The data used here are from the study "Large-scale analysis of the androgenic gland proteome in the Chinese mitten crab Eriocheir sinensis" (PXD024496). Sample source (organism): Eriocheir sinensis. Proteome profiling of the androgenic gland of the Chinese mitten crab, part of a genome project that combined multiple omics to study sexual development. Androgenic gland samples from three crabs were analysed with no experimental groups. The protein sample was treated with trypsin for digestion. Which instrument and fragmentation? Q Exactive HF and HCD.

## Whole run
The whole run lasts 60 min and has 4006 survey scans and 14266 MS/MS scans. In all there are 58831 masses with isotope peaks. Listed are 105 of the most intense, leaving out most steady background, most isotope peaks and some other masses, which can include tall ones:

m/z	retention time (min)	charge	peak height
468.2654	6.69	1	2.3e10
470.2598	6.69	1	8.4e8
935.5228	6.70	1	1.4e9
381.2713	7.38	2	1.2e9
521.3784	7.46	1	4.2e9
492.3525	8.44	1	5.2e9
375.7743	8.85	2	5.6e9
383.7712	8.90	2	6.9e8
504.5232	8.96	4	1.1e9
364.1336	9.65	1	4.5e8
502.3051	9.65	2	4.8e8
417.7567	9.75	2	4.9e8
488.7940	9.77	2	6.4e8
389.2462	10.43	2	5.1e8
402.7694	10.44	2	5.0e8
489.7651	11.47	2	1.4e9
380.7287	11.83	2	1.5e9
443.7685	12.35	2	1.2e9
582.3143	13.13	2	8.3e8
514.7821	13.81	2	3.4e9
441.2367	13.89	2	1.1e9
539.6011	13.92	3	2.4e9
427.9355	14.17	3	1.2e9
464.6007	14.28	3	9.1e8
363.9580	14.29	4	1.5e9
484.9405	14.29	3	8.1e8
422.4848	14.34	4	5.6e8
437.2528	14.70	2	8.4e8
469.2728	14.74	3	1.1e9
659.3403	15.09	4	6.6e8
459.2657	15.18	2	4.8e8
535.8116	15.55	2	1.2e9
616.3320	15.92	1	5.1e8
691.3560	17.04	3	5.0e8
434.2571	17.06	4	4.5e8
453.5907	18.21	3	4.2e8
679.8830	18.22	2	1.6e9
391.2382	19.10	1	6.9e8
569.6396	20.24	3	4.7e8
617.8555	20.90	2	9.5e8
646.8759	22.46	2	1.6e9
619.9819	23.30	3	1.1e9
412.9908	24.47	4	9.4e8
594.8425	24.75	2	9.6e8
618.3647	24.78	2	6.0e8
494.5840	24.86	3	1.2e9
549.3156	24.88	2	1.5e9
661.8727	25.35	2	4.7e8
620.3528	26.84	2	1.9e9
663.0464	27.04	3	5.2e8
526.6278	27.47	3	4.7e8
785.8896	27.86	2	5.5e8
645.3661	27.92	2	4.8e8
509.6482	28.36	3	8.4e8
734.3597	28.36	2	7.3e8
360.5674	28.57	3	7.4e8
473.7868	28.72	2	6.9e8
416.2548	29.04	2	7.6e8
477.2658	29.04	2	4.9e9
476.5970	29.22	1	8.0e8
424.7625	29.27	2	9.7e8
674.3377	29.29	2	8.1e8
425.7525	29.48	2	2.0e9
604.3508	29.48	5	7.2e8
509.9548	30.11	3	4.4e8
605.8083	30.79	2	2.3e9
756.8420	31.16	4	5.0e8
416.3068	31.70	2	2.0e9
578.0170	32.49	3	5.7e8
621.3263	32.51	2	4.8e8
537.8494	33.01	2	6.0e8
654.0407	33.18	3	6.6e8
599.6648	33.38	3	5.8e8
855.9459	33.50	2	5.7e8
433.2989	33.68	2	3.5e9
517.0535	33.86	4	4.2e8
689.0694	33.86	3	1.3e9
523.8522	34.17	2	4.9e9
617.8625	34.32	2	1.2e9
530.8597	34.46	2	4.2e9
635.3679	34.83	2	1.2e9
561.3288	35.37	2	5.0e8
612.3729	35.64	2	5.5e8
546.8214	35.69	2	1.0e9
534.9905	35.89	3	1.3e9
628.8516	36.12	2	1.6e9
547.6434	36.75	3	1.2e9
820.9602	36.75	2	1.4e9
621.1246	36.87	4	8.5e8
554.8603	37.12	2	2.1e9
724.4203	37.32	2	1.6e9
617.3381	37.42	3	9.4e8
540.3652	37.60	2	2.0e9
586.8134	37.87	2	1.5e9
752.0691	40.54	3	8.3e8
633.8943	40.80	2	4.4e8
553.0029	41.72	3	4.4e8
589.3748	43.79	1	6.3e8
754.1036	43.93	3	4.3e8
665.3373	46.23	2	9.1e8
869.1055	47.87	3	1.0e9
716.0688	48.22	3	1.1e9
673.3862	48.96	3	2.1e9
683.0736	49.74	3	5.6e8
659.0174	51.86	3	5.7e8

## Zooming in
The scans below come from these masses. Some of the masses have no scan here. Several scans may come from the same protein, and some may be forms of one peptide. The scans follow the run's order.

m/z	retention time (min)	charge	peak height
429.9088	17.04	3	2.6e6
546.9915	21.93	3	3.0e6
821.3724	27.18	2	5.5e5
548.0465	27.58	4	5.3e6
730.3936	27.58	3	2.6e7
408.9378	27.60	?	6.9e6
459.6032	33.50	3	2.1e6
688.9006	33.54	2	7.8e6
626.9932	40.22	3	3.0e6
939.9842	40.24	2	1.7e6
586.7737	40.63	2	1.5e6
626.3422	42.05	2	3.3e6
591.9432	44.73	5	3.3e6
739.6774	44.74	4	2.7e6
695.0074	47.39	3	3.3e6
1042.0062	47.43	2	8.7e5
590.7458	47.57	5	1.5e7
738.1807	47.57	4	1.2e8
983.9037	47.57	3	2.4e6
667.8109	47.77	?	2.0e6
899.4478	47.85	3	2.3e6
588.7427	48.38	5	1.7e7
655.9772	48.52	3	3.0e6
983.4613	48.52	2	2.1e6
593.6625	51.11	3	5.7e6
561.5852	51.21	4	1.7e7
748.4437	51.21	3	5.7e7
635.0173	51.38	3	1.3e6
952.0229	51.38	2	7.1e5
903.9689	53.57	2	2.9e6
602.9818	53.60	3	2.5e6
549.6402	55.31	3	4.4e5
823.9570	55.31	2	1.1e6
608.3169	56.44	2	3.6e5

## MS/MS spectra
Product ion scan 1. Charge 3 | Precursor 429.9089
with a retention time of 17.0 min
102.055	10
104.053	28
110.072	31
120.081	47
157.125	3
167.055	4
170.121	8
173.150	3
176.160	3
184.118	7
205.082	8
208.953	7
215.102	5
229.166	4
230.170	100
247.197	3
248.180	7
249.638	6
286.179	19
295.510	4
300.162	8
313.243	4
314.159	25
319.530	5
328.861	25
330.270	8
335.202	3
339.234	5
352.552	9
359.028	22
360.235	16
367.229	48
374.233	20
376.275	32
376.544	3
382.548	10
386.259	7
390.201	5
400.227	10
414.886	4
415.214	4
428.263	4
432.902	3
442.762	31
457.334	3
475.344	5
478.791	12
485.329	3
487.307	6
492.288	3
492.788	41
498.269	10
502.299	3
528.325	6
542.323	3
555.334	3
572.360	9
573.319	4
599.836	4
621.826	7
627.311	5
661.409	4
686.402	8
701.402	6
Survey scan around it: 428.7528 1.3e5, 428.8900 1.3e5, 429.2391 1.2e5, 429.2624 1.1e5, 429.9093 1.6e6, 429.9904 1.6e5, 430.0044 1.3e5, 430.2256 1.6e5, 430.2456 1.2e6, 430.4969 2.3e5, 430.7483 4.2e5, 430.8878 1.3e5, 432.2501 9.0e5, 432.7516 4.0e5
Candidates, best first: {"(tmt)-HMQ(deam)K(tmt)VDA": "95%"}
From: Glyceraldehyde-3-phosphate dehydrogenase (D7RF64, Eriocheir sinensis)
Fragment annotation:
m/z 104.053: imm. M
m/z 110.072: imm. H
m/z 184.118: b1++
m/z 205.082: y2
m/z 230.170: tag ion
m/z 249.638: b2++
m/z 314.159: b3++
m/z 339.234: a1
m/z 367.229: b1
m/z 492.788: b4++
m/z 498.269: b2
m/z 542.323: b5++
m/z 572.360: internal K(tmt)VD
m/z 599.836: b6++
m/z 627.311: b3
m/z 661.409: y4
m/z 701.402: internal Q(deam)K(tmt)VD

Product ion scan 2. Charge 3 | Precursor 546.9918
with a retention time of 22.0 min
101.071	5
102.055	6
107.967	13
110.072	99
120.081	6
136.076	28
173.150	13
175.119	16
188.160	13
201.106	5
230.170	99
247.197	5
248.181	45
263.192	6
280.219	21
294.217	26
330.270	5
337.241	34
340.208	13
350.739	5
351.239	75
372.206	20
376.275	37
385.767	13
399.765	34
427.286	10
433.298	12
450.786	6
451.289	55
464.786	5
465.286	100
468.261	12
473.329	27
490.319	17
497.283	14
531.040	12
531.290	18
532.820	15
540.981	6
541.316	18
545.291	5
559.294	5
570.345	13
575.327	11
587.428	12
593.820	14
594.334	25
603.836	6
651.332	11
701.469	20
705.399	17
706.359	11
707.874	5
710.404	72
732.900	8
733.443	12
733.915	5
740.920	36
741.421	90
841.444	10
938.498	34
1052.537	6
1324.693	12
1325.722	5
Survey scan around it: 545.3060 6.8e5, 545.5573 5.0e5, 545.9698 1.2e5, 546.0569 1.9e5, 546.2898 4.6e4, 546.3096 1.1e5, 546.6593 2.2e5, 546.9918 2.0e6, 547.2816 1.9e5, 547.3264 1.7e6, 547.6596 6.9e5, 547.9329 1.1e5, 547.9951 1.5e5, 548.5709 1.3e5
Candidates, best first: {"(tmt)-K(tmt)NPMYGGGK(tmt)": "99%"}
From: Integrin beta (A0A0G3BIA0, Eriocheir sinensis)
Fragment annotation:
m/z 136.076: imm. Y
m/z 230.170: tag ion
m/z 294.217: b1++
m/z 351.239: b2++
m/z 376.275: y1
m/z 399.765: b3++
m/z 433.298: y2
m/z 465.286: b4++
m/z 490.319: y3
m/z 541.316: precursor-NH3+++
m/z 575.327: b6++
m/z 587.428: b1
m/z 603.836: b7++
m/z 701.469: b2
m/z 710.404: y5
m/z 841.444: y6
m/z 938.498: y7
m/z 1052.537: y8

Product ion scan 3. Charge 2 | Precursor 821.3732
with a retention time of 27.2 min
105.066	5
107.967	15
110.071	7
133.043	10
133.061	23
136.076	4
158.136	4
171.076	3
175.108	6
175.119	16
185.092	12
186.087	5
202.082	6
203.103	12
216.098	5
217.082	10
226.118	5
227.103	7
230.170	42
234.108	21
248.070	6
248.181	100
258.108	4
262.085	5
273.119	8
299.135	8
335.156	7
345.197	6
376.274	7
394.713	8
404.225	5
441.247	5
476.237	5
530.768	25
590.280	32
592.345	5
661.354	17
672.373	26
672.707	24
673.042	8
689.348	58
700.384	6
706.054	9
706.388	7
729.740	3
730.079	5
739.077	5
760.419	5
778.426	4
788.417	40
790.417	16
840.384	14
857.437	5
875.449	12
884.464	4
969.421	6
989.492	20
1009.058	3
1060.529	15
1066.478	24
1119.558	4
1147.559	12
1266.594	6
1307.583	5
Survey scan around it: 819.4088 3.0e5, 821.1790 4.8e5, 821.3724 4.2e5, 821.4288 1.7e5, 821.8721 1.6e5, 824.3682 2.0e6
Candidates, best first: {"(tmt)-DMNVVSNASC(cam)TTN": "99%"}
From: Glyceraldehyde-3-phosphate dehydrogenase (D7RF64, Eriocheir sinensis)
Fragment annotation:
m/z 133.043: imm. C(cam)
m/z 133.061: y1
m/z 216.098: y2-H2O
m/z 217.082: y2-NH3
m/z 230.170: tag ion
m/z 234.108: y2
m/z 273.119: internal SNA
m/z 335.156: y3
m/z 345.197: b1
m/z 476.237: b2
m/z 590.280: b3
m/z 661.354: a4
m/z 689.348: b4
m/z 760.419: a5
m/z 788.417: b5
m/z 857.437: b6-H2O
m/z 875.449: b6
m/z 989.492: b7
m/z 1060.529: b8
m/z 1119.558: a9
m/z 1147.559: b9
m/z 1307.583: b10

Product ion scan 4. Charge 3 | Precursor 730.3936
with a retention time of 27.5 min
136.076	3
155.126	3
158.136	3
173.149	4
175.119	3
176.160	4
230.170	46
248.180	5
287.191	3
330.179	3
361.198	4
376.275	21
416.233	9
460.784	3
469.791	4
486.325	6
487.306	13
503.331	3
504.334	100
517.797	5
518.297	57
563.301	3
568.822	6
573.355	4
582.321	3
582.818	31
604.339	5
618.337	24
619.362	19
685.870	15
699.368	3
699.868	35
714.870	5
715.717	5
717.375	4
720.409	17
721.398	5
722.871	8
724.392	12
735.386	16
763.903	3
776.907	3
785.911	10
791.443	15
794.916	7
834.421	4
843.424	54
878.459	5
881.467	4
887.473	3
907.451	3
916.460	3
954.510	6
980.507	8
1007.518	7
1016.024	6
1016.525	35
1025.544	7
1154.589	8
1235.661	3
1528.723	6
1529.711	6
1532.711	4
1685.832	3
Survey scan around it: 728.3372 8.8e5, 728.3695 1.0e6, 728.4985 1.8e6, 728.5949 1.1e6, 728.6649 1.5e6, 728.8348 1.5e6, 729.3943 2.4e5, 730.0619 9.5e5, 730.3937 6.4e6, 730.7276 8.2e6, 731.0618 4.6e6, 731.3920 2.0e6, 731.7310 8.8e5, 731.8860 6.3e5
Candidates, best first: {"(tmt)-GEFK(tmt)DEAYATN(deam)QK(tmt)": "99%"}
From: Sarcoplasmic calcium-binding protein variant c (SCPc, A0A0B5JJZ2, Eriocheir sinensis)
Fragment annotation:
m/z 136.076: imm. Y
m/z 230.170: tag ion
m/z 287.191: b1
m/z 376.275: y1
m/z 416.233: b2
m/z 460.784: b4++
m/z 486.325: y2-H2O
m/z 487.306: y2-NH3
m/z 504.334: y2
m/z 518.297: b5++
m/z 563.301: b3
m/z 582.818: b6++
m/z 618.337: b7++
m/z 619.362: y3
m/z 699.868: b8++
m/z 720.409: y4
m/z 724.392: precursor-H2O+++
m/z 735.386: b9++
m/z 776.907: b10-H2O++
m/z 785.911: b10++
m/z 791.443: y5
m/z 834.421: b11-H2O++
m/z 843.424: b11++
m/z 887.473: y11++
m/z 907.451: b12++
m/z 954.510: y6
m/z 1025.544: y7
m/z 1154.589: y8
m/z 1235.661: b7
m/z 1685.832: b11

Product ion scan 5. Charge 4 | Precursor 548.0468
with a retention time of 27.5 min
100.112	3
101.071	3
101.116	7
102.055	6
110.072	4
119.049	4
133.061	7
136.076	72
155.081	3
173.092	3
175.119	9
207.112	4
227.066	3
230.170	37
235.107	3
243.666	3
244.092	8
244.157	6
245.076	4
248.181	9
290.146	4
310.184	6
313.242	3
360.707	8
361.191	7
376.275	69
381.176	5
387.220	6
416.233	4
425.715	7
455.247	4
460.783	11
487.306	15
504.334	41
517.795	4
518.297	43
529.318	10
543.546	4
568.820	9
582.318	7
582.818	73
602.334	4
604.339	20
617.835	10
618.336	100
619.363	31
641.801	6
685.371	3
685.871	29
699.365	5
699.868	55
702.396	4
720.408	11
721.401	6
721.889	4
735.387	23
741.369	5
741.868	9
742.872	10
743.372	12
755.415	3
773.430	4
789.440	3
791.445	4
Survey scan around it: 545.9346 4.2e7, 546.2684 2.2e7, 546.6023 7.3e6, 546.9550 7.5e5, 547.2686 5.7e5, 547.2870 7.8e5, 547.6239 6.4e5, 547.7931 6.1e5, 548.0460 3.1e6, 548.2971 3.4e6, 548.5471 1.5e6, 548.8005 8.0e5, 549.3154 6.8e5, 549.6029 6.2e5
Same neutral mass as scan 4, at another charge and at about the same time. The peaks in common include scan 4's b7++, b8++, b9++, y1, y2, y3, y4 and y5.
Candidates, best first: {"(tmt)-GEFK(tmt)DEAYATN(deam)QK(tmt)": "99%"}
From: Sarcoplasmic calcium-binding protein variant c (SCPc, A0A0B5JJZ2, Eriocheir sinensis)
Fragment annotation:
m/z 101.071: imm. Q
m/z 102.055: imm. E
m/z 136.076: imm. Y
m/z 155.081: internal AT-H2O
m/z 173.092: internal AT
m/z 207.112: internal AY-CO
m/z 227.066: internal DE-H2O
m/z 230.170: tag ion
m/z 235.107: internal AY
m/z 244.092: internal N(deam)Q
m/z 244.157: y2-NH3++
m/z 245.076: internal DE
m/z 310.184: y3++
m/z 360.707: y4++
m/z 376.275: y1
m/z 387.220: y5-H2O++
m/z 416.233: b2
m/z 460.783: b4++
m/z 487.306: y2-NH3
m/z 504.334: y2
m/z 518.297: b5++
m/z 543.546: precursor-H2O++++
m/z 582.818: b6++
m/z 602.334: y3-NH3
m/z 618.336: b7++
m/z 619.363: y3
m/z 699.868: b8++
m/z 702.396: y4-H2O
m/z 720.408: y4
m/z 735.387: b9++
m/z 773.430: y5-H2O
m/z 791.445: y5

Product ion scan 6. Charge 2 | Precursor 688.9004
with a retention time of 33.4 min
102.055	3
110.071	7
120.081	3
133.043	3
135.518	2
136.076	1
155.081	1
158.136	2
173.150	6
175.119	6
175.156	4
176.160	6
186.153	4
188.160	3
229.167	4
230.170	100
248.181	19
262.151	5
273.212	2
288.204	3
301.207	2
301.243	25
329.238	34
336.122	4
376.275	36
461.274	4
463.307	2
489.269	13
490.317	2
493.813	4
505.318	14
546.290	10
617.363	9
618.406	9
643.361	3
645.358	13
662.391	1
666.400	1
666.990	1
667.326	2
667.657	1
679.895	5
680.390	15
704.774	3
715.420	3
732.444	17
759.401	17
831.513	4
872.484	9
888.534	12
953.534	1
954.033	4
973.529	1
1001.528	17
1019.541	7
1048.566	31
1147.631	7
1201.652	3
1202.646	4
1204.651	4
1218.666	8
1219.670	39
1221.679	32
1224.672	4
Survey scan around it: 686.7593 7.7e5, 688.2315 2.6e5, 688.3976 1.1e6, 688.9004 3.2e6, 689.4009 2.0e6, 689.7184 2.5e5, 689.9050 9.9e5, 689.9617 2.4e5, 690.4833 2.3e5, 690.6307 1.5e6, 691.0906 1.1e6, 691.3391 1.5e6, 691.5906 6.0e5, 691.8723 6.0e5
Candidates, best first: {"(tmt)-VC(cam)GVNLEK(tmt)": "99%"}
From: Glyceraldehyde-3-phosphate dehydrogenase (D7RF64, Eriocheir sinensis)
Fragment annotation:
m/z 102.055: imm. E
m/z 133.043: imm. C(cam)
m/z 230.170: tag ion
m/z 301.243: a1
m/z 329.238: b1
m/z 376.275: y1
m/z 461.274: a2
m/z 489.269: b2
m/z 505.318: y2
m/z 546.290: b3
m/z 617.363: a4
m/z 618.406: y3
m/z 645.358: b4
m/z 679.895: precursor-H2O++
m/z 680.390: precursor-NH3++
m/z 715.420: y4-NH3
m/z 732.444: y4
m/z 759.401: b5
m/z 831.513: y5
m/z 872.484: b6
m/z 888.534: y6
m/z 973.529: a7
m/z 1001.528: b7
m/z 1048.566: y7

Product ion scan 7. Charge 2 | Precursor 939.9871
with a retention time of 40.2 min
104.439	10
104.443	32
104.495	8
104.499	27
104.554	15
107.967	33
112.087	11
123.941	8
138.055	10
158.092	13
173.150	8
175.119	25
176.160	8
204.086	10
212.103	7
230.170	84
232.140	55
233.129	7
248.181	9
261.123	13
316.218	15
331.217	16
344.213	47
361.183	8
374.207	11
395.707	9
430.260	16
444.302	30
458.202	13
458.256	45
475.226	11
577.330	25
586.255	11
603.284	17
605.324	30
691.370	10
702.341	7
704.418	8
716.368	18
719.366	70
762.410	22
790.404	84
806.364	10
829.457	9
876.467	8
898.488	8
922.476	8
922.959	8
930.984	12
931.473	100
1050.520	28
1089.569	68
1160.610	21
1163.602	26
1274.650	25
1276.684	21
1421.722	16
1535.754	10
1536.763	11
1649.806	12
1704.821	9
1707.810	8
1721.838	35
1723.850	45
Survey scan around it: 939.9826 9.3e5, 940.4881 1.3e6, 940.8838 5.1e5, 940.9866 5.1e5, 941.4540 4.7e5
Candidates, best first: {"(tmt)-NNFNAPYLIQNEGR": "99%"}
From: Peroxinectin (J9PD11, Eriocheir sinensis)
Fragment annotation:
m/z 112.087: imm. R-NH3
m/z 158.092: y1-NH3
m/z 175.119: y1
m/z 230.170: tag ion
m/z 232.140: y2
m/z 233.129: internal PY-CO
m/z 261.123: internal PY
m/z 316.218: a1
m/z 344.213: b1
m/z 361.183: y3
m/z 374.207: internal PYL
m/z 430.260: a2
m/z 458.202: y4-NH3
m/z 458.256: b2
m/z 475.226: y4
m/z 577.330: a3
m/z 586.255: y5-NH3
m/z 603.284: y5
m/z 605.324: b3
m/z 691.370: a4
m/z 702.341: b4-NH3
m/z 716.368: y6
m/z 719.366: b4
m/z 762.410: a5
m/z 790.404: b5
m/z 829.457: y7
m/z 930.984: precursor-H2O++
m/z 931.473: precursor-NH3++
m/z 1050.520: b7
m/z 1089.569: y9
m/z 1160.610: y10
m/z 1163.602: b8
m/z 1274.650: y11
m/z 1276.684: b9
m/z 1421.722: y12
m/z 1535.754: y13
m/z 1536.763: y13 13C

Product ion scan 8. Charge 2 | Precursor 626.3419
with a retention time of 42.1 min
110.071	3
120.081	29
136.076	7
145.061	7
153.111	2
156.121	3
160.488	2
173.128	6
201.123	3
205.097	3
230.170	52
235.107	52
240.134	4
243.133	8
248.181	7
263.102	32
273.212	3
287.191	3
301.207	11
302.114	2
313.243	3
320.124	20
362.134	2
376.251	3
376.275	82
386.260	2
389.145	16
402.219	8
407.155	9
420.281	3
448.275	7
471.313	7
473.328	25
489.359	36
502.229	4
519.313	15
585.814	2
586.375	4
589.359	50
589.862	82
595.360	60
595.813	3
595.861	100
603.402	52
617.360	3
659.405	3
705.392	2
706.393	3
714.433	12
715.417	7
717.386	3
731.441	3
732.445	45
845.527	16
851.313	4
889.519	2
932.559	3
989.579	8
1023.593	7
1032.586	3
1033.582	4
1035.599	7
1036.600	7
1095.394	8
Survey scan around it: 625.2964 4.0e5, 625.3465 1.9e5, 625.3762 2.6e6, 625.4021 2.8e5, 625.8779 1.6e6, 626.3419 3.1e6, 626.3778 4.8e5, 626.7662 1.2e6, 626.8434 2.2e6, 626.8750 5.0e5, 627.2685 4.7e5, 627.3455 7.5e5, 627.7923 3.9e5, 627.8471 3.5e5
Candidates, best first: {"DFGSLENLK(tmt)": "99%"}
From: Superoxide dismutase (I6VM78, Eriocheir sinensis)
Fragment annotation:
m/z 120.081: imm. F
m/z 145.061: internal GS
m/z 173.128: internal SL-CO
m/z 201.123: internal SL
m/z 205.097: internal FG
m/z 230.170: tag ion
m/z 235.107: a2
m/z 243.133: internal LE
m/z 263.102: b2
m/z 302.114: b3-H2O
m/z 320.124: b3
m/z 376.275: y1
m/z 389.145: b4-H2O
m/z 407.155: b4
m/z 489.359: y2
m/z 502.229: b5-H2O
m/z 586.375: y3-NH3
m/z 603.402: y3
m/z 714.433: y4-H2O
m/z 715.417: y4-NH3
m/z 732.445: y4
m/z 845.527: y5
m/z 932.559: y6
m/z 989.579: y7

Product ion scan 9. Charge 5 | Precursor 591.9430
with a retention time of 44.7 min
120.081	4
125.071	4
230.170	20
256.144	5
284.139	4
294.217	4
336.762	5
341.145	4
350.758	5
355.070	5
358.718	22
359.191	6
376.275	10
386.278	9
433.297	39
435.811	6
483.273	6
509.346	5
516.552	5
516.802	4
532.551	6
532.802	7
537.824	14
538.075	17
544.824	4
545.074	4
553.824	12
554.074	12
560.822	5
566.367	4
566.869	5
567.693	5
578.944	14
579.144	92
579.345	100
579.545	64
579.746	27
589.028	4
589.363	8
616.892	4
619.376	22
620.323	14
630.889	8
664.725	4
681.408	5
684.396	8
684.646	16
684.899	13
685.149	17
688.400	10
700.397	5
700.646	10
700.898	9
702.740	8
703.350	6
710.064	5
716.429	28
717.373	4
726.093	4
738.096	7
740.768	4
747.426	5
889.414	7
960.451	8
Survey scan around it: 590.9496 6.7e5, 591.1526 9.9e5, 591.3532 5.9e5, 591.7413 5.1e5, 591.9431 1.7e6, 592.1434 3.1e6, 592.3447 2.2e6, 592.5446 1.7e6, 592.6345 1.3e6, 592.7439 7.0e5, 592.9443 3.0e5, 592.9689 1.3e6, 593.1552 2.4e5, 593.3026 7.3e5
Candidates, best first: {"(tmt)-K(tmt)IAVFNEM(ox)K(tmt)PENIPWGK(tmt), carrying a sodium ion in place of a proton (+21.982 Da) at an undetermined site": "90%"}
From: Glyceraldehyde-3-phosphate dehydrogenase (D7RF64, Eriocheir sinensis)
Fragment annotation:
m/z 120.081: imm. F
m/z 230.170: tag ion
m/z 294.217: b1++
m/z 350.758: b2++
m/z 358.718: y4++
m/z 376.275: y1
m/z 386.278: b3++
m/z 433.297: y2
m/z 435.811: b4++
m/z 509.346: b5++
m/z 566.367: b6++
m/z 566.869: b6++ 13C
m/z 579.144: precursor-CH4SO^5
m/z 579.345: precursor-CH4SO^5 13C
m/z 579.545: precursor-CH4SO^5 13C2
m/z 579.746: precursor-CH4SO^5 13C3
m/z 589.028: b9+++
m/z 589.363: b9+++ 13C
m/z 619.376: y3
m/z 630.889: b7++
m/z 716.429: y4
m/z 747.426: b13+++

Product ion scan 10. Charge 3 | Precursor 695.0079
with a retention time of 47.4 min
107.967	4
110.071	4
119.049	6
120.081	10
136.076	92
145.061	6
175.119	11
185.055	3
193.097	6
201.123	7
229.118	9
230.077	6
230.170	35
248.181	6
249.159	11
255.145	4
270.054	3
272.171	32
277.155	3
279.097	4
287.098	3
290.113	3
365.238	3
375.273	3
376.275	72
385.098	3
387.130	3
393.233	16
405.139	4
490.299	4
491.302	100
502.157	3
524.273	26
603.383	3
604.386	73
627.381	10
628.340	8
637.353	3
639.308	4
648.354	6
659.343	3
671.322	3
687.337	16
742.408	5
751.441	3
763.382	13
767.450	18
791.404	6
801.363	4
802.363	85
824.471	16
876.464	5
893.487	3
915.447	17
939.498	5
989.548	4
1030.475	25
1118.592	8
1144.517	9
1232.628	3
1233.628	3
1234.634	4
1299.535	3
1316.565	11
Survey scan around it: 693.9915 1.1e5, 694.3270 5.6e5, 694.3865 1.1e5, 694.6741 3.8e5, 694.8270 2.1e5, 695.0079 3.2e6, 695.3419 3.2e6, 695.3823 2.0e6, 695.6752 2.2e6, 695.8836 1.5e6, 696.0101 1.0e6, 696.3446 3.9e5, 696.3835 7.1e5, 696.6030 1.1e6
Candidates, best first: {"(tmt)-YMYDIDNN(deam)GYLDK(tmt)": "99%"}
From: Sarcoplasmic calcium-binding protein variant c (SCPc, A0A0B5JJZ2, Eriocheir sinensis)
Fragment annotation:
m/z 136.076: imm. Y
m/z 201.123: internal DI-CO
m/z 229.118: internal DI
m/z 230.077: internal DN
m/z 230.170: tag ion
m/z 249.159: internal YL-CO
m/z 277.155: internal YL
m/z 279.097: internal YD
m/z 287.098: internal NN(deam)G
m/z 365.238: a1
m/z 376.275: y1
m/z 393.233: b1
m/z 491.302: y2
m/z 524.273: b2
m/z 604.386: y3
m/z 659.343: a3
m/z 687.337: b3
m/z 767.450: y4
m/z 802.363: b4
m/z 824.471: y5
m/z 915.447: b5
m/z 939.498: y6
m/z 1030.475: b6
m/z 1144.517: b7
m/z 1299.535: b9-NH3
m/z 1316.565: b9

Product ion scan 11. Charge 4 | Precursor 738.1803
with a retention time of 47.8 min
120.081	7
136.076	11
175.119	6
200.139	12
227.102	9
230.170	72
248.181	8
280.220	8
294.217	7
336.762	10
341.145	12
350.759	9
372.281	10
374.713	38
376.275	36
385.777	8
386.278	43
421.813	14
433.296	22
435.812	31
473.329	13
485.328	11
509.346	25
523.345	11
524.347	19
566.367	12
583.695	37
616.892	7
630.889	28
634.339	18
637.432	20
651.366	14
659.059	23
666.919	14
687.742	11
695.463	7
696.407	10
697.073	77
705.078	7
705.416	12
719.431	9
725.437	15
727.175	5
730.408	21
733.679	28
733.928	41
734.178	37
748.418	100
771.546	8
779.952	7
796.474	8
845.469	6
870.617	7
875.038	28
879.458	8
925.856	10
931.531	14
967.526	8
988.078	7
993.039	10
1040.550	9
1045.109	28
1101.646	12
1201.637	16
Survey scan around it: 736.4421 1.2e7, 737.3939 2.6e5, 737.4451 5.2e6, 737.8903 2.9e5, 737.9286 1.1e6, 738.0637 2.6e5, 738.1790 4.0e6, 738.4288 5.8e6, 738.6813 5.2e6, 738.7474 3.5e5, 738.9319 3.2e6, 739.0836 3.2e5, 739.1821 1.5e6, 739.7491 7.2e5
Relative to scan 9, the neutral mass is about 5.99 Da lighter. Shared peaks include scan 9's b2++, b3++, b4++, b5++, b6++, b7++, y1 and y2.
Candidates, best first: {"(tmt)-K(tmt)IAVFNEMK(tmt)PENIPW(diox)GK(tmt)": "90%"}
From: Glyceraldehyde-3-phosphate dehydrogenase (D7RF64, Eriocheir sinensis)
Fragment annotation:
m/z 120.081: imm. F
m/z 227.102: internal PE
m/z 230.170: tag ion
m/z 294.217: b1++
m/z 341.145: internal PEN
m/z 350.759: b2++
m/z 374.713: y4++
m/z 376.275: y1
m/z 386.278: b3++
m/z 433.296: y2
m/z 435.812: b4++
m/z 509.346: b5++
m/z 566.367: b6++
m/z 583.695: b9+++
m/z 630.889: b7++
m/z 634.339: y3-NH3
m/z 651.366: y3
m/z 659.059: b11+++
m/z 696.407: b8++
m/z 697.073: b12+++
m/z 730.408: y4-H2O
m/z 733.679: precursor-H2O++++
m/z 733.928: precursor-NH3++++
m/z 734.178: precursor-NH3++++ 13C
m/z 748.418: y4
m/z 771.546: b3
m/z 779.952: y9++
m/z 845.469: y10++
m/z 870.617: b4
m/z 875.038: b9++
m/z 988.078: b11++
m/z 1040.550: y13++
m/z 1045.109: b12++
m/z 1101.646: b13++
m/z 1201.637: y8

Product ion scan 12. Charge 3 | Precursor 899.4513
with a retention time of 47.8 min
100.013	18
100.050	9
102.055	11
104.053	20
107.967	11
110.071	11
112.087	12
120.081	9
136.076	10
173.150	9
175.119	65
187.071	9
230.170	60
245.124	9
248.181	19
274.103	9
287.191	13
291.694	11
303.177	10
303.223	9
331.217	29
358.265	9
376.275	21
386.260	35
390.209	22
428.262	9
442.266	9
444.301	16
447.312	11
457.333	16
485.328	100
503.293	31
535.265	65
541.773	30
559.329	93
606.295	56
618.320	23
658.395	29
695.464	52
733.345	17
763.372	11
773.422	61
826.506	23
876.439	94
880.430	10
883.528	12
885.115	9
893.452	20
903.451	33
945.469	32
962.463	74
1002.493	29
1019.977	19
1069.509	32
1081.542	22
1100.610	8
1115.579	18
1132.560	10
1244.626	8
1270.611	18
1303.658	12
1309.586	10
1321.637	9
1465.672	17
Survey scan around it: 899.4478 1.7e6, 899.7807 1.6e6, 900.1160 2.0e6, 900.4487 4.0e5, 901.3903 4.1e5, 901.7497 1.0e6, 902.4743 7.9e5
Candidates, best first: {"(tmt)-TIDVN(deam)GDGLVGVDEYRLDC(cam)ISR": "99%"}
From: Sarcoplasmic calcium-binding protein variant c (SCPc, A0A0B5JJZ2, Eriocheir sinensis)
Fragment annotation:
m/z 102.055: imm. E
m/z 112.087: imm. R-NH3
m/z 136.076: imm. Y
m/z 175.119: y1
m/z 230.170: tag ion
m/z 245.124: y2-NH3
m/z 303.223: a1
m/z 331.217: b1
m/z 444.301: b2
m/z 535.265: y4
m/z 541.773: y8++
m/z 559.329: b3
m/z 606.295: y9++
m/z 658.395: b4
m/z 733.345: y12-NH3++
m/z 763.372: y6
m/z 773.422: b5
m/z 876.439: y15++
m/z 893.452: precursor-H2O+++
m/z 945.469: b7
m/z 962.463: y17++
m/z 1002.493: b8
m/z 1019.977: y18++
m/z 1069.509: y19++
m/z 1081.542: b18++
m/z 1115.579: b9
m/z 1309.586: y10-NH3
m/z 1465.672: y12-NH3

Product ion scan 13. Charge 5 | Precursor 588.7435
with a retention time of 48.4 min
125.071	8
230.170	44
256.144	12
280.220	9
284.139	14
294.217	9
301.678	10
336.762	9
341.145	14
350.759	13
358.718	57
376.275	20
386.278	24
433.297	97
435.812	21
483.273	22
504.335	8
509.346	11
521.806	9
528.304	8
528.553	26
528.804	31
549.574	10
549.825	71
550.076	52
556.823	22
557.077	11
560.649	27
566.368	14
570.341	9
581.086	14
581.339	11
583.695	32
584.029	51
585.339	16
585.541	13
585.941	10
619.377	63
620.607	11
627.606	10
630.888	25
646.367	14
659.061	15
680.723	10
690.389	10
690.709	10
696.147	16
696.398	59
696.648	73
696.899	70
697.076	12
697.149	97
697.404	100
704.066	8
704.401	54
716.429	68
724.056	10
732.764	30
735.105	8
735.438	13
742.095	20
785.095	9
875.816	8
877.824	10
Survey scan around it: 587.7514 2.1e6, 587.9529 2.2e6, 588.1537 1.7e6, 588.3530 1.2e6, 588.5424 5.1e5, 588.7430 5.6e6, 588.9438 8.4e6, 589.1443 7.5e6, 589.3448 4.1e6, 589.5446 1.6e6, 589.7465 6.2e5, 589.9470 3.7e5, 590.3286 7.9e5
Candidates, best first: no peptide assigned

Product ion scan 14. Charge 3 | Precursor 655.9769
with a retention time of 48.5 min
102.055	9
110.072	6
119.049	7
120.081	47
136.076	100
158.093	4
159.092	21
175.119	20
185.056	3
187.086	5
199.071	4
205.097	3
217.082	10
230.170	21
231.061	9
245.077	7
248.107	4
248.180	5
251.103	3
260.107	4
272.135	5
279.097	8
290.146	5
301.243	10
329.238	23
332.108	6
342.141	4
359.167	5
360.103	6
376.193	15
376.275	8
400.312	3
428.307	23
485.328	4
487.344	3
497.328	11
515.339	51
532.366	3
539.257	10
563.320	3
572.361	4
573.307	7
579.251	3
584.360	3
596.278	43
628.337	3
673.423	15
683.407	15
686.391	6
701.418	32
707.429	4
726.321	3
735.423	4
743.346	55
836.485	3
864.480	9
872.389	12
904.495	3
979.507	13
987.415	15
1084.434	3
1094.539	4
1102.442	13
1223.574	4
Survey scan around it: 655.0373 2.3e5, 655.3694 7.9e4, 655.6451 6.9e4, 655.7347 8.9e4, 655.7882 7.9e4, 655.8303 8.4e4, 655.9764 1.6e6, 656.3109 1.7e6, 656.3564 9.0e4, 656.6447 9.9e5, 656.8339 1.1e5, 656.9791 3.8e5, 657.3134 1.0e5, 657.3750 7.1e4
Candidates, best first: {"(tmt)-VVSWYDN(deam)EFGYSNR": "99%"}
From: Glyceraldehyde-3-phosphate dehydrogenase (D7RF64, Eriocheir sinensis)
Fragment annotation:
m/z 102.055: imm. E
m/z 120.081: imm. F
m/z 136.076: imm. Y
m/z 158.093: y1-NH3
m/z 159.092: imm. W
m/z 175.119: y1
m/z 205.097: internal FG
m/z 217.082: internal N(deam)E-CO
m/z 230.170: tag ion
m/z 231.061: internal DN(deam)
m/z 245.077: internal N(deam)E
m/z 251.103: internal YS
m/z 272.135: y2-NH3
m/z 279.097: internal YD
m/z 301.243: a1
m/z 329.238: b1
m/z 359.167: y3-NH3
m/z 360.103: internal DN(deam)E
m/z 376.193: y3
m/z 400.312: a2
m/z 428.307: b2
m/z 487.344: a3
m/z 497.328: b3-H2O
m/z 515.339: b3
m/z 539.257: y4
m/z 579.251: y5-NH3
m/z 596.278: y5
m/z 673.423: a4
m/z 683.407: b4-H2O
m/z 701.418: b4
m/z 726.321: y6-NH3
m/z 743.346: y6
m/z 836.485: a5
m/z 864.480: b5
m/z 872.389: y7
m/z 979.507: b6
m/z 987.415: y8
m/z 1084.434: y9-H2O
m/z 1094.539: b7
m/z 1102.442: y9
m/z 1223.574: b8

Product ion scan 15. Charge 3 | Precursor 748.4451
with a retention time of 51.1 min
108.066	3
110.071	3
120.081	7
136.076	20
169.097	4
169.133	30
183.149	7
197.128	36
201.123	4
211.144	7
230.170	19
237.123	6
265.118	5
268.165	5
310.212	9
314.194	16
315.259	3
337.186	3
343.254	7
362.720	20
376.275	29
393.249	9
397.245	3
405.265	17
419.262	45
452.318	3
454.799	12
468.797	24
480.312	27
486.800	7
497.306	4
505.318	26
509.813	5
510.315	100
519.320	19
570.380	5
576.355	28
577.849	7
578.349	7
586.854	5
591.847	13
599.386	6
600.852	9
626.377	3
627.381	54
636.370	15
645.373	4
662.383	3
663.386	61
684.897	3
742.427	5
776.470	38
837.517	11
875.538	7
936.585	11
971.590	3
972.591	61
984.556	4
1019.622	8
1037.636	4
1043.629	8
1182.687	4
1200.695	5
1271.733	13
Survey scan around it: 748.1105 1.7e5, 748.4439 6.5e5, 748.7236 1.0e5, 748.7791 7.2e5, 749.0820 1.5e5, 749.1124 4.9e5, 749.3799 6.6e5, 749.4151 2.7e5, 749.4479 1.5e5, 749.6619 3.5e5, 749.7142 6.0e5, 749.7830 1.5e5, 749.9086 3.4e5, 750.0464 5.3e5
Candidates, best first: {"(tmt)-IHFPLVTYAPVISAEK(tmt)": "99%"}
From: Tubulin alpha chain (TUBA, A0A1L1WPD3, Eriocheir sinensis)
Fragment annotation:
m/z 110.071: imm. H
m/z 120.081: imm. F
m/z 136.076: imm. Y
m/z 169.097: internal AP
m/z 169.133: internal PV-CO
m/z 183.149: internal PL-CO
m/z 197.128: internal PV
m/z 201.123: internal VT
m/z 211.144: internal PL
m/z 230.170: tag ion
m/z 237.123: internal TY-CO
m/z 265.118: internal TY
m/z 268.165: internal APV
m/z 310.212: internal PLV
m/z 314.194: b3++
m/z 315.259: a1
m/z 343.254: b1
m/z 362.720: b4++
m/z 376.275: y1
m/z 397.245: internal PVIS
m/z 419.262: b5++
m/z 452.318: a2
m/z 468.797: b6++
m/z 480.312: b2
m/z 486.800: y7++
m/z 505.318: y2
m/z 510.315: b7-H2O++
m/z 519.320: b7++
m/z 576.355: y3
m/z 591.847: b8-H2O++
m/z 599.386: a3
m/z 600.852: b8++
m/z 627.381: b3
m/z 636.370: b9++
m/z 645.373: y4-H2O
m/z 663.386: y4
m/z 684.897: b10++
m/z 776.470: y5
m/z 837.517: b5
m/z 875.538: y6
m/z 936.585: b6
m/z 972.591: y7
m/z 1019.622: b7-H2O
m/z 1037.636: b7
m/z 1043.629: y8
m/z 1182.687: b8-H2O
m/z 1200.695: b8
m/z 1271.733: b9

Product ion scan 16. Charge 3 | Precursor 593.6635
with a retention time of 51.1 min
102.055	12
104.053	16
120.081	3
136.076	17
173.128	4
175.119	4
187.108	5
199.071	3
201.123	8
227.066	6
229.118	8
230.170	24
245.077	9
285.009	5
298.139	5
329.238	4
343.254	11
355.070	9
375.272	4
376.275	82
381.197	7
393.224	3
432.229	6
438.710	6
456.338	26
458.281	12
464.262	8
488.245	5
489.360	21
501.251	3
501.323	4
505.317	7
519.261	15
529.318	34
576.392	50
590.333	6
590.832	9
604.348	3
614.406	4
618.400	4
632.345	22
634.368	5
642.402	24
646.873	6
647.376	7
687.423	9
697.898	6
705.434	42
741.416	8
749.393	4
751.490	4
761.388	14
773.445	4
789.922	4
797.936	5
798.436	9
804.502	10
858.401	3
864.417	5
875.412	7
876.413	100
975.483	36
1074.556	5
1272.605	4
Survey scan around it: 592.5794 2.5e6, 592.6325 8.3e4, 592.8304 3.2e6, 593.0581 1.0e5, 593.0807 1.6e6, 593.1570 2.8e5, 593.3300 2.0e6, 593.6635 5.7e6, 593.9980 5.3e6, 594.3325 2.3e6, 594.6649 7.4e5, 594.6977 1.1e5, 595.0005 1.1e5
Candidates, best first: {"(tmt)-ILPPTYDDGLAAFR with an M+1 precursor": "90%"}
From: Peroxinectin (J9PD11, Eriocheir sinensis)
Fragment annotation:
m/z 120.081: imm. F
m/z 136.076: imm. Y
m/z 175.119: y1
m/z 230.170: tag ion
m/z 343.254: b1
m/z 393.224: y3
m/z 456.338: b2
m/z 464.262: y4
m/z 634.368: y6
m/z 749.393: y7
m/z 751.490: b5
m/z 864.417: y8

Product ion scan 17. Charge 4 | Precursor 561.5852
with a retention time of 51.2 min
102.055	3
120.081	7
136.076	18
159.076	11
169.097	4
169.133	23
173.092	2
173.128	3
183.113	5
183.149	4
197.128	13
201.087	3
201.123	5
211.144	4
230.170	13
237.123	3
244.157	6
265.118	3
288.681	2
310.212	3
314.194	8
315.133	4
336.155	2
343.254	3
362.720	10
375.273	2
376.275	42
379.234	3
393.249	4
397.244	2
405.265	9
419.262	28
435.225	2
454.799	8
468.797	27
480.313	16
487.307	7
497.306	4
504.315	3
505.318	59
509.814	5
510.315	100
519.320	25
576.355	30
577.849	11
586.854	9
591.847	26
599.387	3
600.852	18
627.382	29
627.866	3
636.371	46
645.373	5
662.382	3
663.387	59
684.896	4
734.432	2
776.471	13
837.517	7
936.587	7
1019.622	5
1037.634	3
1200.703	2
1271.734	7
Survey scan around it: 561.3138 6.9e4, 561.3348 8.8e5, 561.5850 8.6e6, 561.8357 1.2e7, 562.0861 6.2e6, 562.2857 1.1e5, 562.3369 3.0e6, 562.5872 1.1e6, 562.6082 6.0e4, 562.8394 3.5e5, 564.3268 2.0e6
Same neutral mass as scan 15, in a different charge state and at about the same time. Shared peaks include that scan's b9, b9++, b10++, y1, y2, y3, y4 and y5.
Candidates, best first: {"(tmt)-IHFPLVTYAPVISAEK(tmt)": "99%"}
From: Tubulin alpha chain (TUBA, A0A1L1WPD3, Eriocheir sinensis)
Fragment annotation:
m/z 102.055: imm. E
m/z 120.081: imm. F
m/z 136.076: imm. Y
m/z 159.076: internal SA
m/z 169.097: internal AP
m/z 169.133: internal PV-CO
m/z 173.092: internal AE-CO
m/z 173.128: internal VT-CO
m/z 183.113: internal VT-H2O
m/z 183.149: internal PL-CO
m/z 197.128: internal PV
m/z 201.087: internal AE
m/z 201.123: internal VT
m/z 211.144: internal PL
m/z 230.170: tag ion
m/z 237.123: internal TY-CO
m/z 244.157: y2-H2O++
m/z 265.118: internal TY
m/z 288.681: y3++
m/z 310.212: internal PLV
m/z 314.194: b3++
m/z 336.155: internal TYA
m/z 343.254: b1
m/z 362.720: b4++
m/z 376.275: y1
m/z 397.244: internal PVIS
m/z 419.262: b5++
m/z 435.225: internal VTYA
m/z 468.797: b6++
m/z 480.313: b2
m/z 487.307: y2-H2O
m/z 505.318: y2
m/z 510.315: b7-H2O++
m/z 519.320: b7++
m/z 576.355: y3
m/z 591.847: b8-H2O++
m/z 599.387: a3
m/z 600.852: b8++
m/z 627.382: b3
m/z 636.371: b9++
m/z 645.373: y4-H2O
m/z 663.387: y4
m/z 684.896: b10++
m/z 734.432: b11++
m/z 776.471: y5
m/z 837.517: b5
m/z 936.587: b6
m/z 1019.622: b7-H2O
m/z 1037.634: b7
m/z 1200.703: b8
m/z 1271.734: b9

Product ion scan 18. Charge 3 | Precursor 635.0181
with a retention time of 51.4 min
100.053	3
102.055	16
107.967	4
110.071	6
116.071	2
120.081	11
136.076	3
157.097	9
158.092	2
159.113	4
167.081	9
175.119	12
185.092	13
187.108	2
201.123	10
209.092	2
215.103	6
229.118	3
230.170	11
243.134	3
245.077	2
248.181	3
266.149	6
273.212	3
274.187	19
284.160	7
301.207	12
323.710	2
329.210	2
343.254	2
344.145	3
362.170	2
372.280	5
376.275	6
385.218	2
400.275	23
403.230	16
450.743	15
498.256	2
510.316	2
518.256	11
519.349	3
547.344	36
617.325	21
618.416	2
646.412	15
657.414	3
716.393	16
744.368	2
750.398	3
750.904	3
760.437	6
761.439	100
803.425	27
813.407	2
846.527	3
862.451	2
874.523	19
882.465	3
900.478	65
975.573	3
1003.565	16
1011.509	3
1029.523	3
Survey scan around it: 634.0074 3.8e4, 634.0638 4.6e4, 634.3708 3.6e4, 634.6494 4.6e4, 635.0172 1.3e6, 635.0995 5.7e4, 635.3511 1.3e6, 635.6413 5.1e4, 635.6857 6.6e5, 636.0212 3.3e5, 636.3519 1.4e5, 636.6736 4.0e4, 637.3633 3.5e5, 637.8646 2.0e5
Candidates, best first: {"(tmt)-AVFVDLEPSVVDEVR": "99%"}
From: a variant or close relative of Tubulin alpha chain (TUBA, A0A1L1WPD3, Eriocheir sinensis)
Fragment annotation:
m/z 102.055: imm. E
m/z 120.081: imm. F
m/z 157.097: internal PS-CO
m/z 158.092: y1-NH3
m/z 159.113: internal SV-CO
m/z 167.081: internal PS-H2O
m/z 175.119: y1
m/z 185.092: internal PS
m/z 187.108: internal SV
m/z 201.123: internal DL-CO
m/z 215.103: internal VD
m/z 229.118: internal DL
m/z 230.170: tag ion
m/z 243.134: internal LE
m/z 245.077: internal DE
m/z 266.149: internal PSV-H2O
m/z 273.212: a1
m/z 274.187: y2
m/z 284.160: internal PSV
m/z 301.207: b1
m/z 344.145: internal VDE
m/z 362.170: internal FVD
m/z 372.280: a2
m/z 385.218: y3-H2O
m/z 400.275: b2
m/z 403.230: y3
m/z 450.743: y8++
m/z 498.256: internal PSVVD
m/z 518.256: y4
m/z 519.349: a3
m/z 547.344: b3
m/z 617.325: y5
m/z 618.416: a4
m/z 646.412: b4
m/z 716.393: y6
m/z 761.439: b5
m/z 803.425: y7
m/z 846.527: a6
m/z 874.523: b6
m/z 882.465: y8-H2O
m/z 900.478: y8
m/z 975.573: a7
m/z 1003.565: b7
m/z 1011.509: y9-H2O
m/z 1029.523: y9

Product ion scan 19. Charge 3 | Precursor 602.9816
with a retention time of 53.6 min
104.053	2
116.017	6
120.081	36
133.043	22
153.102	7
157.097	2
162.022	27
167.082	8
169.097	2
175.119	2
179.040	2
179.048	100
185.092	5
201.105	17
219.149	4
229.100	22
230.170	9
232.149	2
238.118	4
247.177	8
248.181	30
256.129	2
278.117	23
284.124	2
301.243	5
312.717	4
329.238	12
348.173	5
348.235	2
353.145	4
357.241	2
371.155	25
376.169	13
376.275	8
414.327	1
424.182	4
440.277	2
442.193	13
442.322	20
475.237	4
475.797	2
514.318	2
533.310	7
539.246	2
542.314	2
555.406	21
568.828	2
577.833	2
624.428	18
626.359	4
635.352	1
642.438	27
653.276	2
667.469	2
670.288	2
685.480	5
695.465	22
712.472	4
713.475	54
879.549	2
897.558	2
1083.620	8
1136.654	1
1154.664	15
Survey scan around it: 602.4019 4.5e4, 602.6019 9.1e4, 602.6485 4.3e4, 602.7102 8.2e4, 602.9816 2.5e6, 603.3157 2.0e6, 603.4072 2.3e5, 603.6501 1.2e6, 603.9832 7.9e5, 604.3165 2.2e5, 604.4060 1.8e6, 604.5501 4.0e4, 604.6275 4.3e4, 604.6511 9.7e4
Candidates, best first: {"(tmt)-VIISAPSADAPMFVC(cam)": "99%"}
From: Glyceraldehyde-3-phosphate dehydrogenase (D7RF64, Eriocheir sinensis)
Fragment annotation:
m/z 104.053: imm. M
m/z 120.081: imm. F
m/z 133.043: imm. C(cam)
m/z 157.097: internal PS-CO
m/z 167.082: internal PS-H2O
m/z 169.097: internal AP
m/z 179.048: y1
m/z 185.092: internal PS
m/z 201.105: internal PM-CO
m/z 229.100: internal PM
m/z 230.170: tag ion
m/z 238.118: internal SAP-H2O
m/z 256.129: internal SAP
m/z 278.117: y2
m/z 284.124: internal DAP
m/z 301.243: a1
m/z 329.238: b1
m/z 371.155: internal PSAD
m/z 376.169: internal PMF
m/z 414.327: a2
m/z 442.193: internal PSADA
m/z 442.322: b2
m/z 475.237: internal PMFV
m/z 539.246: internal PSADAP
m/z 555.406: b3
m/z 624.428: b4-H2O
m/z 642.438: b4
m/z 653.276: y5
m/z 685.480: a5
m/z 695.465: b5-H2O
m/z 713.475: b5
m/z 879.549: b7-H2O
m/z 897.558: b7
m/z 1083.620: b9
m/z 1136.654: b10-H2O
m/z 1154.664: b10

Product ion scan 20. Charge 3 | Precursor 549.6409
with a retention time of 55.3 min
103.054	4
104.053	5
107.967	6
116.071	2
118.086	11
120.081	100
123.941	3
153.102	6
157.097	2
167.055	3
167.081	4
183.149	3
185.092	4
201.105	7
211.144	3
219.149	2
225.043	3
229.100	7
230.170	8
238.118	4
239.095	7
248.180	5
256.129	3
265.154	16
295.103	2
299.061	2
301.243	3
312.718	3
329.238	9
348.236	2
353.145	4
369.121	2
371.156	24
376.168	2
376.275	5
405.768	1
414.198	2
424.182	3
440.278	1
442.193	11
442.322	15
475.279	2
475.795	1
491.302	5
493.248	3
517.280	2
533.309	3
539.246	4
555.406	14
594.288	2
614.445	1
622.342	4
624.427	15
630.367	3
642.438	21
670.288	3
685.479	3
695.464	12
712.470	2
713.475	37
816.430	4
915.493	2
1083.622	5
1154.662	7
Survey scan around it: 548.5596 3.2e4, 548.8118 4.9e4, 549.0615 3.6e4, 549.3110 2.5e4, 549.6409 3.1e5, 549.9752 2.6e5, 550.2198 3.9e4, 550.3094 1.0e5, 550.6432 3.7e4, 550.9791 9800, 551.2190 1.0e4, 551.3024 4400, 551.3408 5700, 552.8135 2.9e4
Compared with scan 19, the neutral mass is about 160.02 Da lighter. Shared peaks include scan 19's b1, b2, b3, b4, b5, b9 and b10. Shifted by that mass: scan 19's y5 to 493.248 (y4 here).
Candidates, best first: {"(tmt)-VIISAPSADAPMFV": "99%"}
From: Glyceraldehyde-3-phosphate dehydrogenase (D7RF64, Eriocheir sinensis)
Fragment annotation:
m/z 104.053: imm. M
m/z 118.086: y1
m/z 120.081: imm. F
m/z 157.097: internal PS-CO
m/z 167.081: internal PS-H2O
m/z 185.092: internal PS
m/z 201.105: internal PM-CO
m/z 229.100: internal PM
m/z 230.170: tag ion
m/z 238.118: internal SAP-H2O
m/z 256.129: internal SAP
m/z 265.154: y2
m/z 301.243: a1
m/z 329.238: b1
m/z 371.156: internal PSAD
m/z 376.168: internal PMF
m/z 442.193: internal PSADA
m/z 442.322: b2
m/z 493.248: y4
m/z 539.246: internal PSADAP
m/z 555.406: b3
m/z 614.445: a4
m/z 624.427: b4-H2O
m/z 642.438: b4
m/z 685.479: a5
m/z 695.464: b5-H2O
m/z 713.475: b5
m/z 1083.622: b9
m/z 1154.662: b10

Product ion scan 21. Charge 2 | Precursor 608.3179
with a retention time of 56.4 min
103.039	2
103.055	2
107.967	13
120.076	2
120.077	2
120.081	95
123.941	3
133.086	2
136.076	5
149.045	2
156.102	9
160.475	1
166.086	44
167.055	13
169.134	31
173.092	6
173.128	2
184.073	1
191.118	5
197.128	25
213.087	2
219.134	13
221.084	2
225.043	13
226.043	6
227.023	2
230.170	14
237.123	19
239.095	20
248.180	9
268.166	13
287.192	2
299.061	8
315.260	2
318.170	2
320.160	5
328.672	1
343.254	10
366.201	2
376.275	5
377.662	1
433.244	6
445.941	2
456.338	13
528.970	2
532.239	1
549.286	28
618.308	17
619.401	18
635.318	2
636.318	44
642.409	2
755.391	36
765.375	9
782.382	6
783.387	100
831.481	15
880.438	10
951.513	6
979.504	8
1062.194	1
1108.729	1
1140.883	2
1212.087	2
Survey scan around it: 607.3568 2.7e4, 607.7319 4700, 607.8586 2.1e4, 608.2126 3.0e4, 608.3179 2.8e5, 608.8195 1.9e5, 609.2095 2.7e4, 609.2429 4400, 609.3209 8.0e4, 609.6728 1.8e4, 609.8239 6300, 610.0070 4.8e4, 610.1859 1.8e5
Candidates, best first: {"(tmt)-GFDSFPVAF": "99%"}
From: Sarcoplasmic calcium-binding protein variant c (SCPc, A0A0B5JJZ2, Eriocheir sinensis)
Fragment annotation:
m/z 120.081: imm. F
m/z 166.086: y1
m/z 169.134: internal PV-CO
m/z 197.128: internal PV
m/z 230.170: tag ion
m/z 237.123: y2
m/z 268.166: internal PVA
m/z 287.192: b1
m/z 433.244: y4
m/z 549.286: b3
m/z 618.308: b4-H2O
m/z 636.318: b4
m/z 755.391: a5
m/z 765.375: b5-H2O
m/z 783.387: b5
m/z 880.438: b6
m/z 951.513: a7
m/z 979.504: b7

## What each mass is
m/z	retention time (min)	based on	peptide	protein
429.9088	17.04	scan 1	(tmt)-HMQ(deam)K(tmt)VDA	Glyceraldehyde-3-phosphate dehydrogenase (D7RF64)
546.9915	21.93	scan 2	(tmt)-K(tmt)NPMYGGGK(tmt)	Integrin beta (A0A0G3BIA0)
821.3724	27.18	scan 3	(tmt)-DMNVVSNASC(cam)TTN	Glyceraldehyde-3-phosphate dehydrogenase (D7RF64)
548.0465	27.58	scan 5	(tmt)-GEFK(tmt)DEAYATN(deam)QK(tmt)	SCPc
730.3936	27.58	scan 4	(tmt)-GEFK(tmt)DEAYATN(deam)QK(tmt)	SCPc
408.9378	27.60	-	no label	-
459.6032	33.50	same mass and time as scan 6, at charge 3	(tmt)-VC(cam)GVNLEK(tmt)	Glyceraldehyde-3-phosphate dehydrogenase (D7RF64)
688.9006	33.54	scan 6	(tmt)-VC(cam)GVNLEK(tmt)	Glyceraldehyde-3-phosphate dehydrogenase (D7RF64)
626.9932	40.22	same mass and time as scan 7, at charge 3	(tmt)-NNFNAPYLIQNEGR	Peroxinectin (J9PD11)
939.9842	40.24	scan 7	(tmt)-NNFNAPYLIQNEGR	Peroxinectin (J9PD11)
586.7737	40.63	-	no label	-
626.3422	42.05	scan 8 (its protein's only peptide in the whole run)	DFGSLENLK(tmt)	Superoxide dismutase (I6VM78) (rests on one peptide)
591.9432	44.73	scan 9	(tmt)-K(tmt)IAVFNEM(ox)K(tmt)PENIPWGK(tmt) + a sodium ion in place of a proton (+21.982 Da) (site open)	Glyceraldehyde-3-phosphate dehydrogenase (D7RF64)
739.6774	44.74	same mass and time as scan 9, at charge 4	(tmt)-K(tmt)IAVFNEM(ox)K(tmt)PENIPWGK(tmt) plus a sodium ion in place of a proton (+21.982 Da), site not determined	Glyceraldehyde-3-phosphate dehydrogenase (D7RF64)
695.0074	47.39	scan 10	(tmt)-YMYDIDNN(deam)GYLDK(tmt)	SCPc
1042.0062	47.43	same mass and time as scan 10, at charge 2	(tmt)-YMYDIDNN(deam)GYLDK(tmt)	SCPc
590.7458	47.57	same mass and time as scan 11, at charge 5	(tmt)-K(tmt)IAVFNEMK(tmt)PENIPW(diox)GK(tmt)	Glyceraldehyde-3-phosphate dehydrogenase (D7RF64)
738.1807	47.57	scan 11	(tmt)-K(tmt)IAVFNEMK(tmt)PENIPW(diox)GK(tmt)	Glyceraldehyde-3-phosphate dehydrogenase (D7RF64)
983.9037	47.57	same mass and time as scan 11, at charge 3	(tmt)-K(tmt)IAVFNEMK(tmt)PENIPW(diox)GK(tmt)	Glyceraldehyde-3-phosphate dehydrogenase (D7RF64)
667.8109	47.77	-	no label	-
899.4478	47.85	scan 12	(tmt)-TIDVN(deam)GDGLVGVDEYRLDC(cam)ISR	SCPc
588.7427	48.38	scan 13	no label	-
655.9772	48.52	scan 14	(tmt)-VVSWYDN(deam)EFGYSNR	Glyceraldehyde-3-phosphate dehydrogenase (D7RF64)
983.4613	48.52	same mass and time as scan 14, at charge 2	(tmt)-VVSWYDN(deam)EFGYSNR	Glyceraldehyde-3-phosphate dehydrogenase (D7RF64)
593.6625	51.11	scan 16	(tmt)-ILPPTYDDGLAAFR with an M+1 precursor	Peroxinectin (J9PD11)
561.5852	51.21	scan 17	(tmt)-IHFPLVTYAPVISAEK(tmt)	TUBA
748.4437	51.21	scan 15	(tmt)-IHFPLVTYAPVISAEK(tmt)	TUBA
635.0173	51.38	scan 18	(tmt)-AVFVDLEPSVVDEVR	a variant or close relative of TUBA
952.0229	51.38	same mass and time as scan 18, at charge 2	(tmt)-AVFVDLEPSVVDEVR	a variant or close relative of TUBA
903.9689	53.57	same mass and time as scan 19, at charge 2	(tmt)-VIISAPSADAPMFVC(cam)	Glyceraldehyde-3-phosphate dehydrogenase (D7RF64)
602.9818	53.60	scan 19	(tmt)-VIISAPSADAPMFVC(cam)	Glyceraldehyde-3-phosphate dehydrogenase (D7RF64)
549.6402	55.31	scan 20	(tmt)-VIISAPSADAPMFV	Glyceraldehyde-3-phosphate dehydrogenase (D7RF64)
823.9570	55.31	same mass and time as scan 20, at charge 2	(tmt)-VIISAPSADAPMFV	Glyceraldehyde-3-phosphate dehydrogenase (D7RF64)
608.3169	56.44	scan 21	(tmt)-GFDSFPVAF	SCPc

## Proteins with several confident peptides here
- Scans 1, 3, 6, 9, 11, 14, 19 and 20: 7 peptides of Glyceraldehyde-3-phosphate dehydrogenase (D7RF64, Eriocheir sinensis). These scans cover residues 70-86, 116-136, 140-152, 307-320 and 327-333 of its 333 residues.
- Scans 4, 5, 10, 12 and 21: 4 peptides of Sarcoplasmic calcium-binding protein variant c (SCPc, A0A0B5JJZ2, Eriocheir sinensis). These scans cover residues 15-27, 44-56, 94-102 and 112-133 of its 193 residues.
- Scans 7 and 16: 2 peptides of Peroxinectin (J9PD11, Eriocheir sinensis). These scans cover residues 236-249 and 557-570 of its 774 residues.
- Scans 15, 17 and 18: 2 peptides of Tubulin alpha chain (TUBA, A0A1L1WPD3, Eriocheir sinensis) or of its close relatives.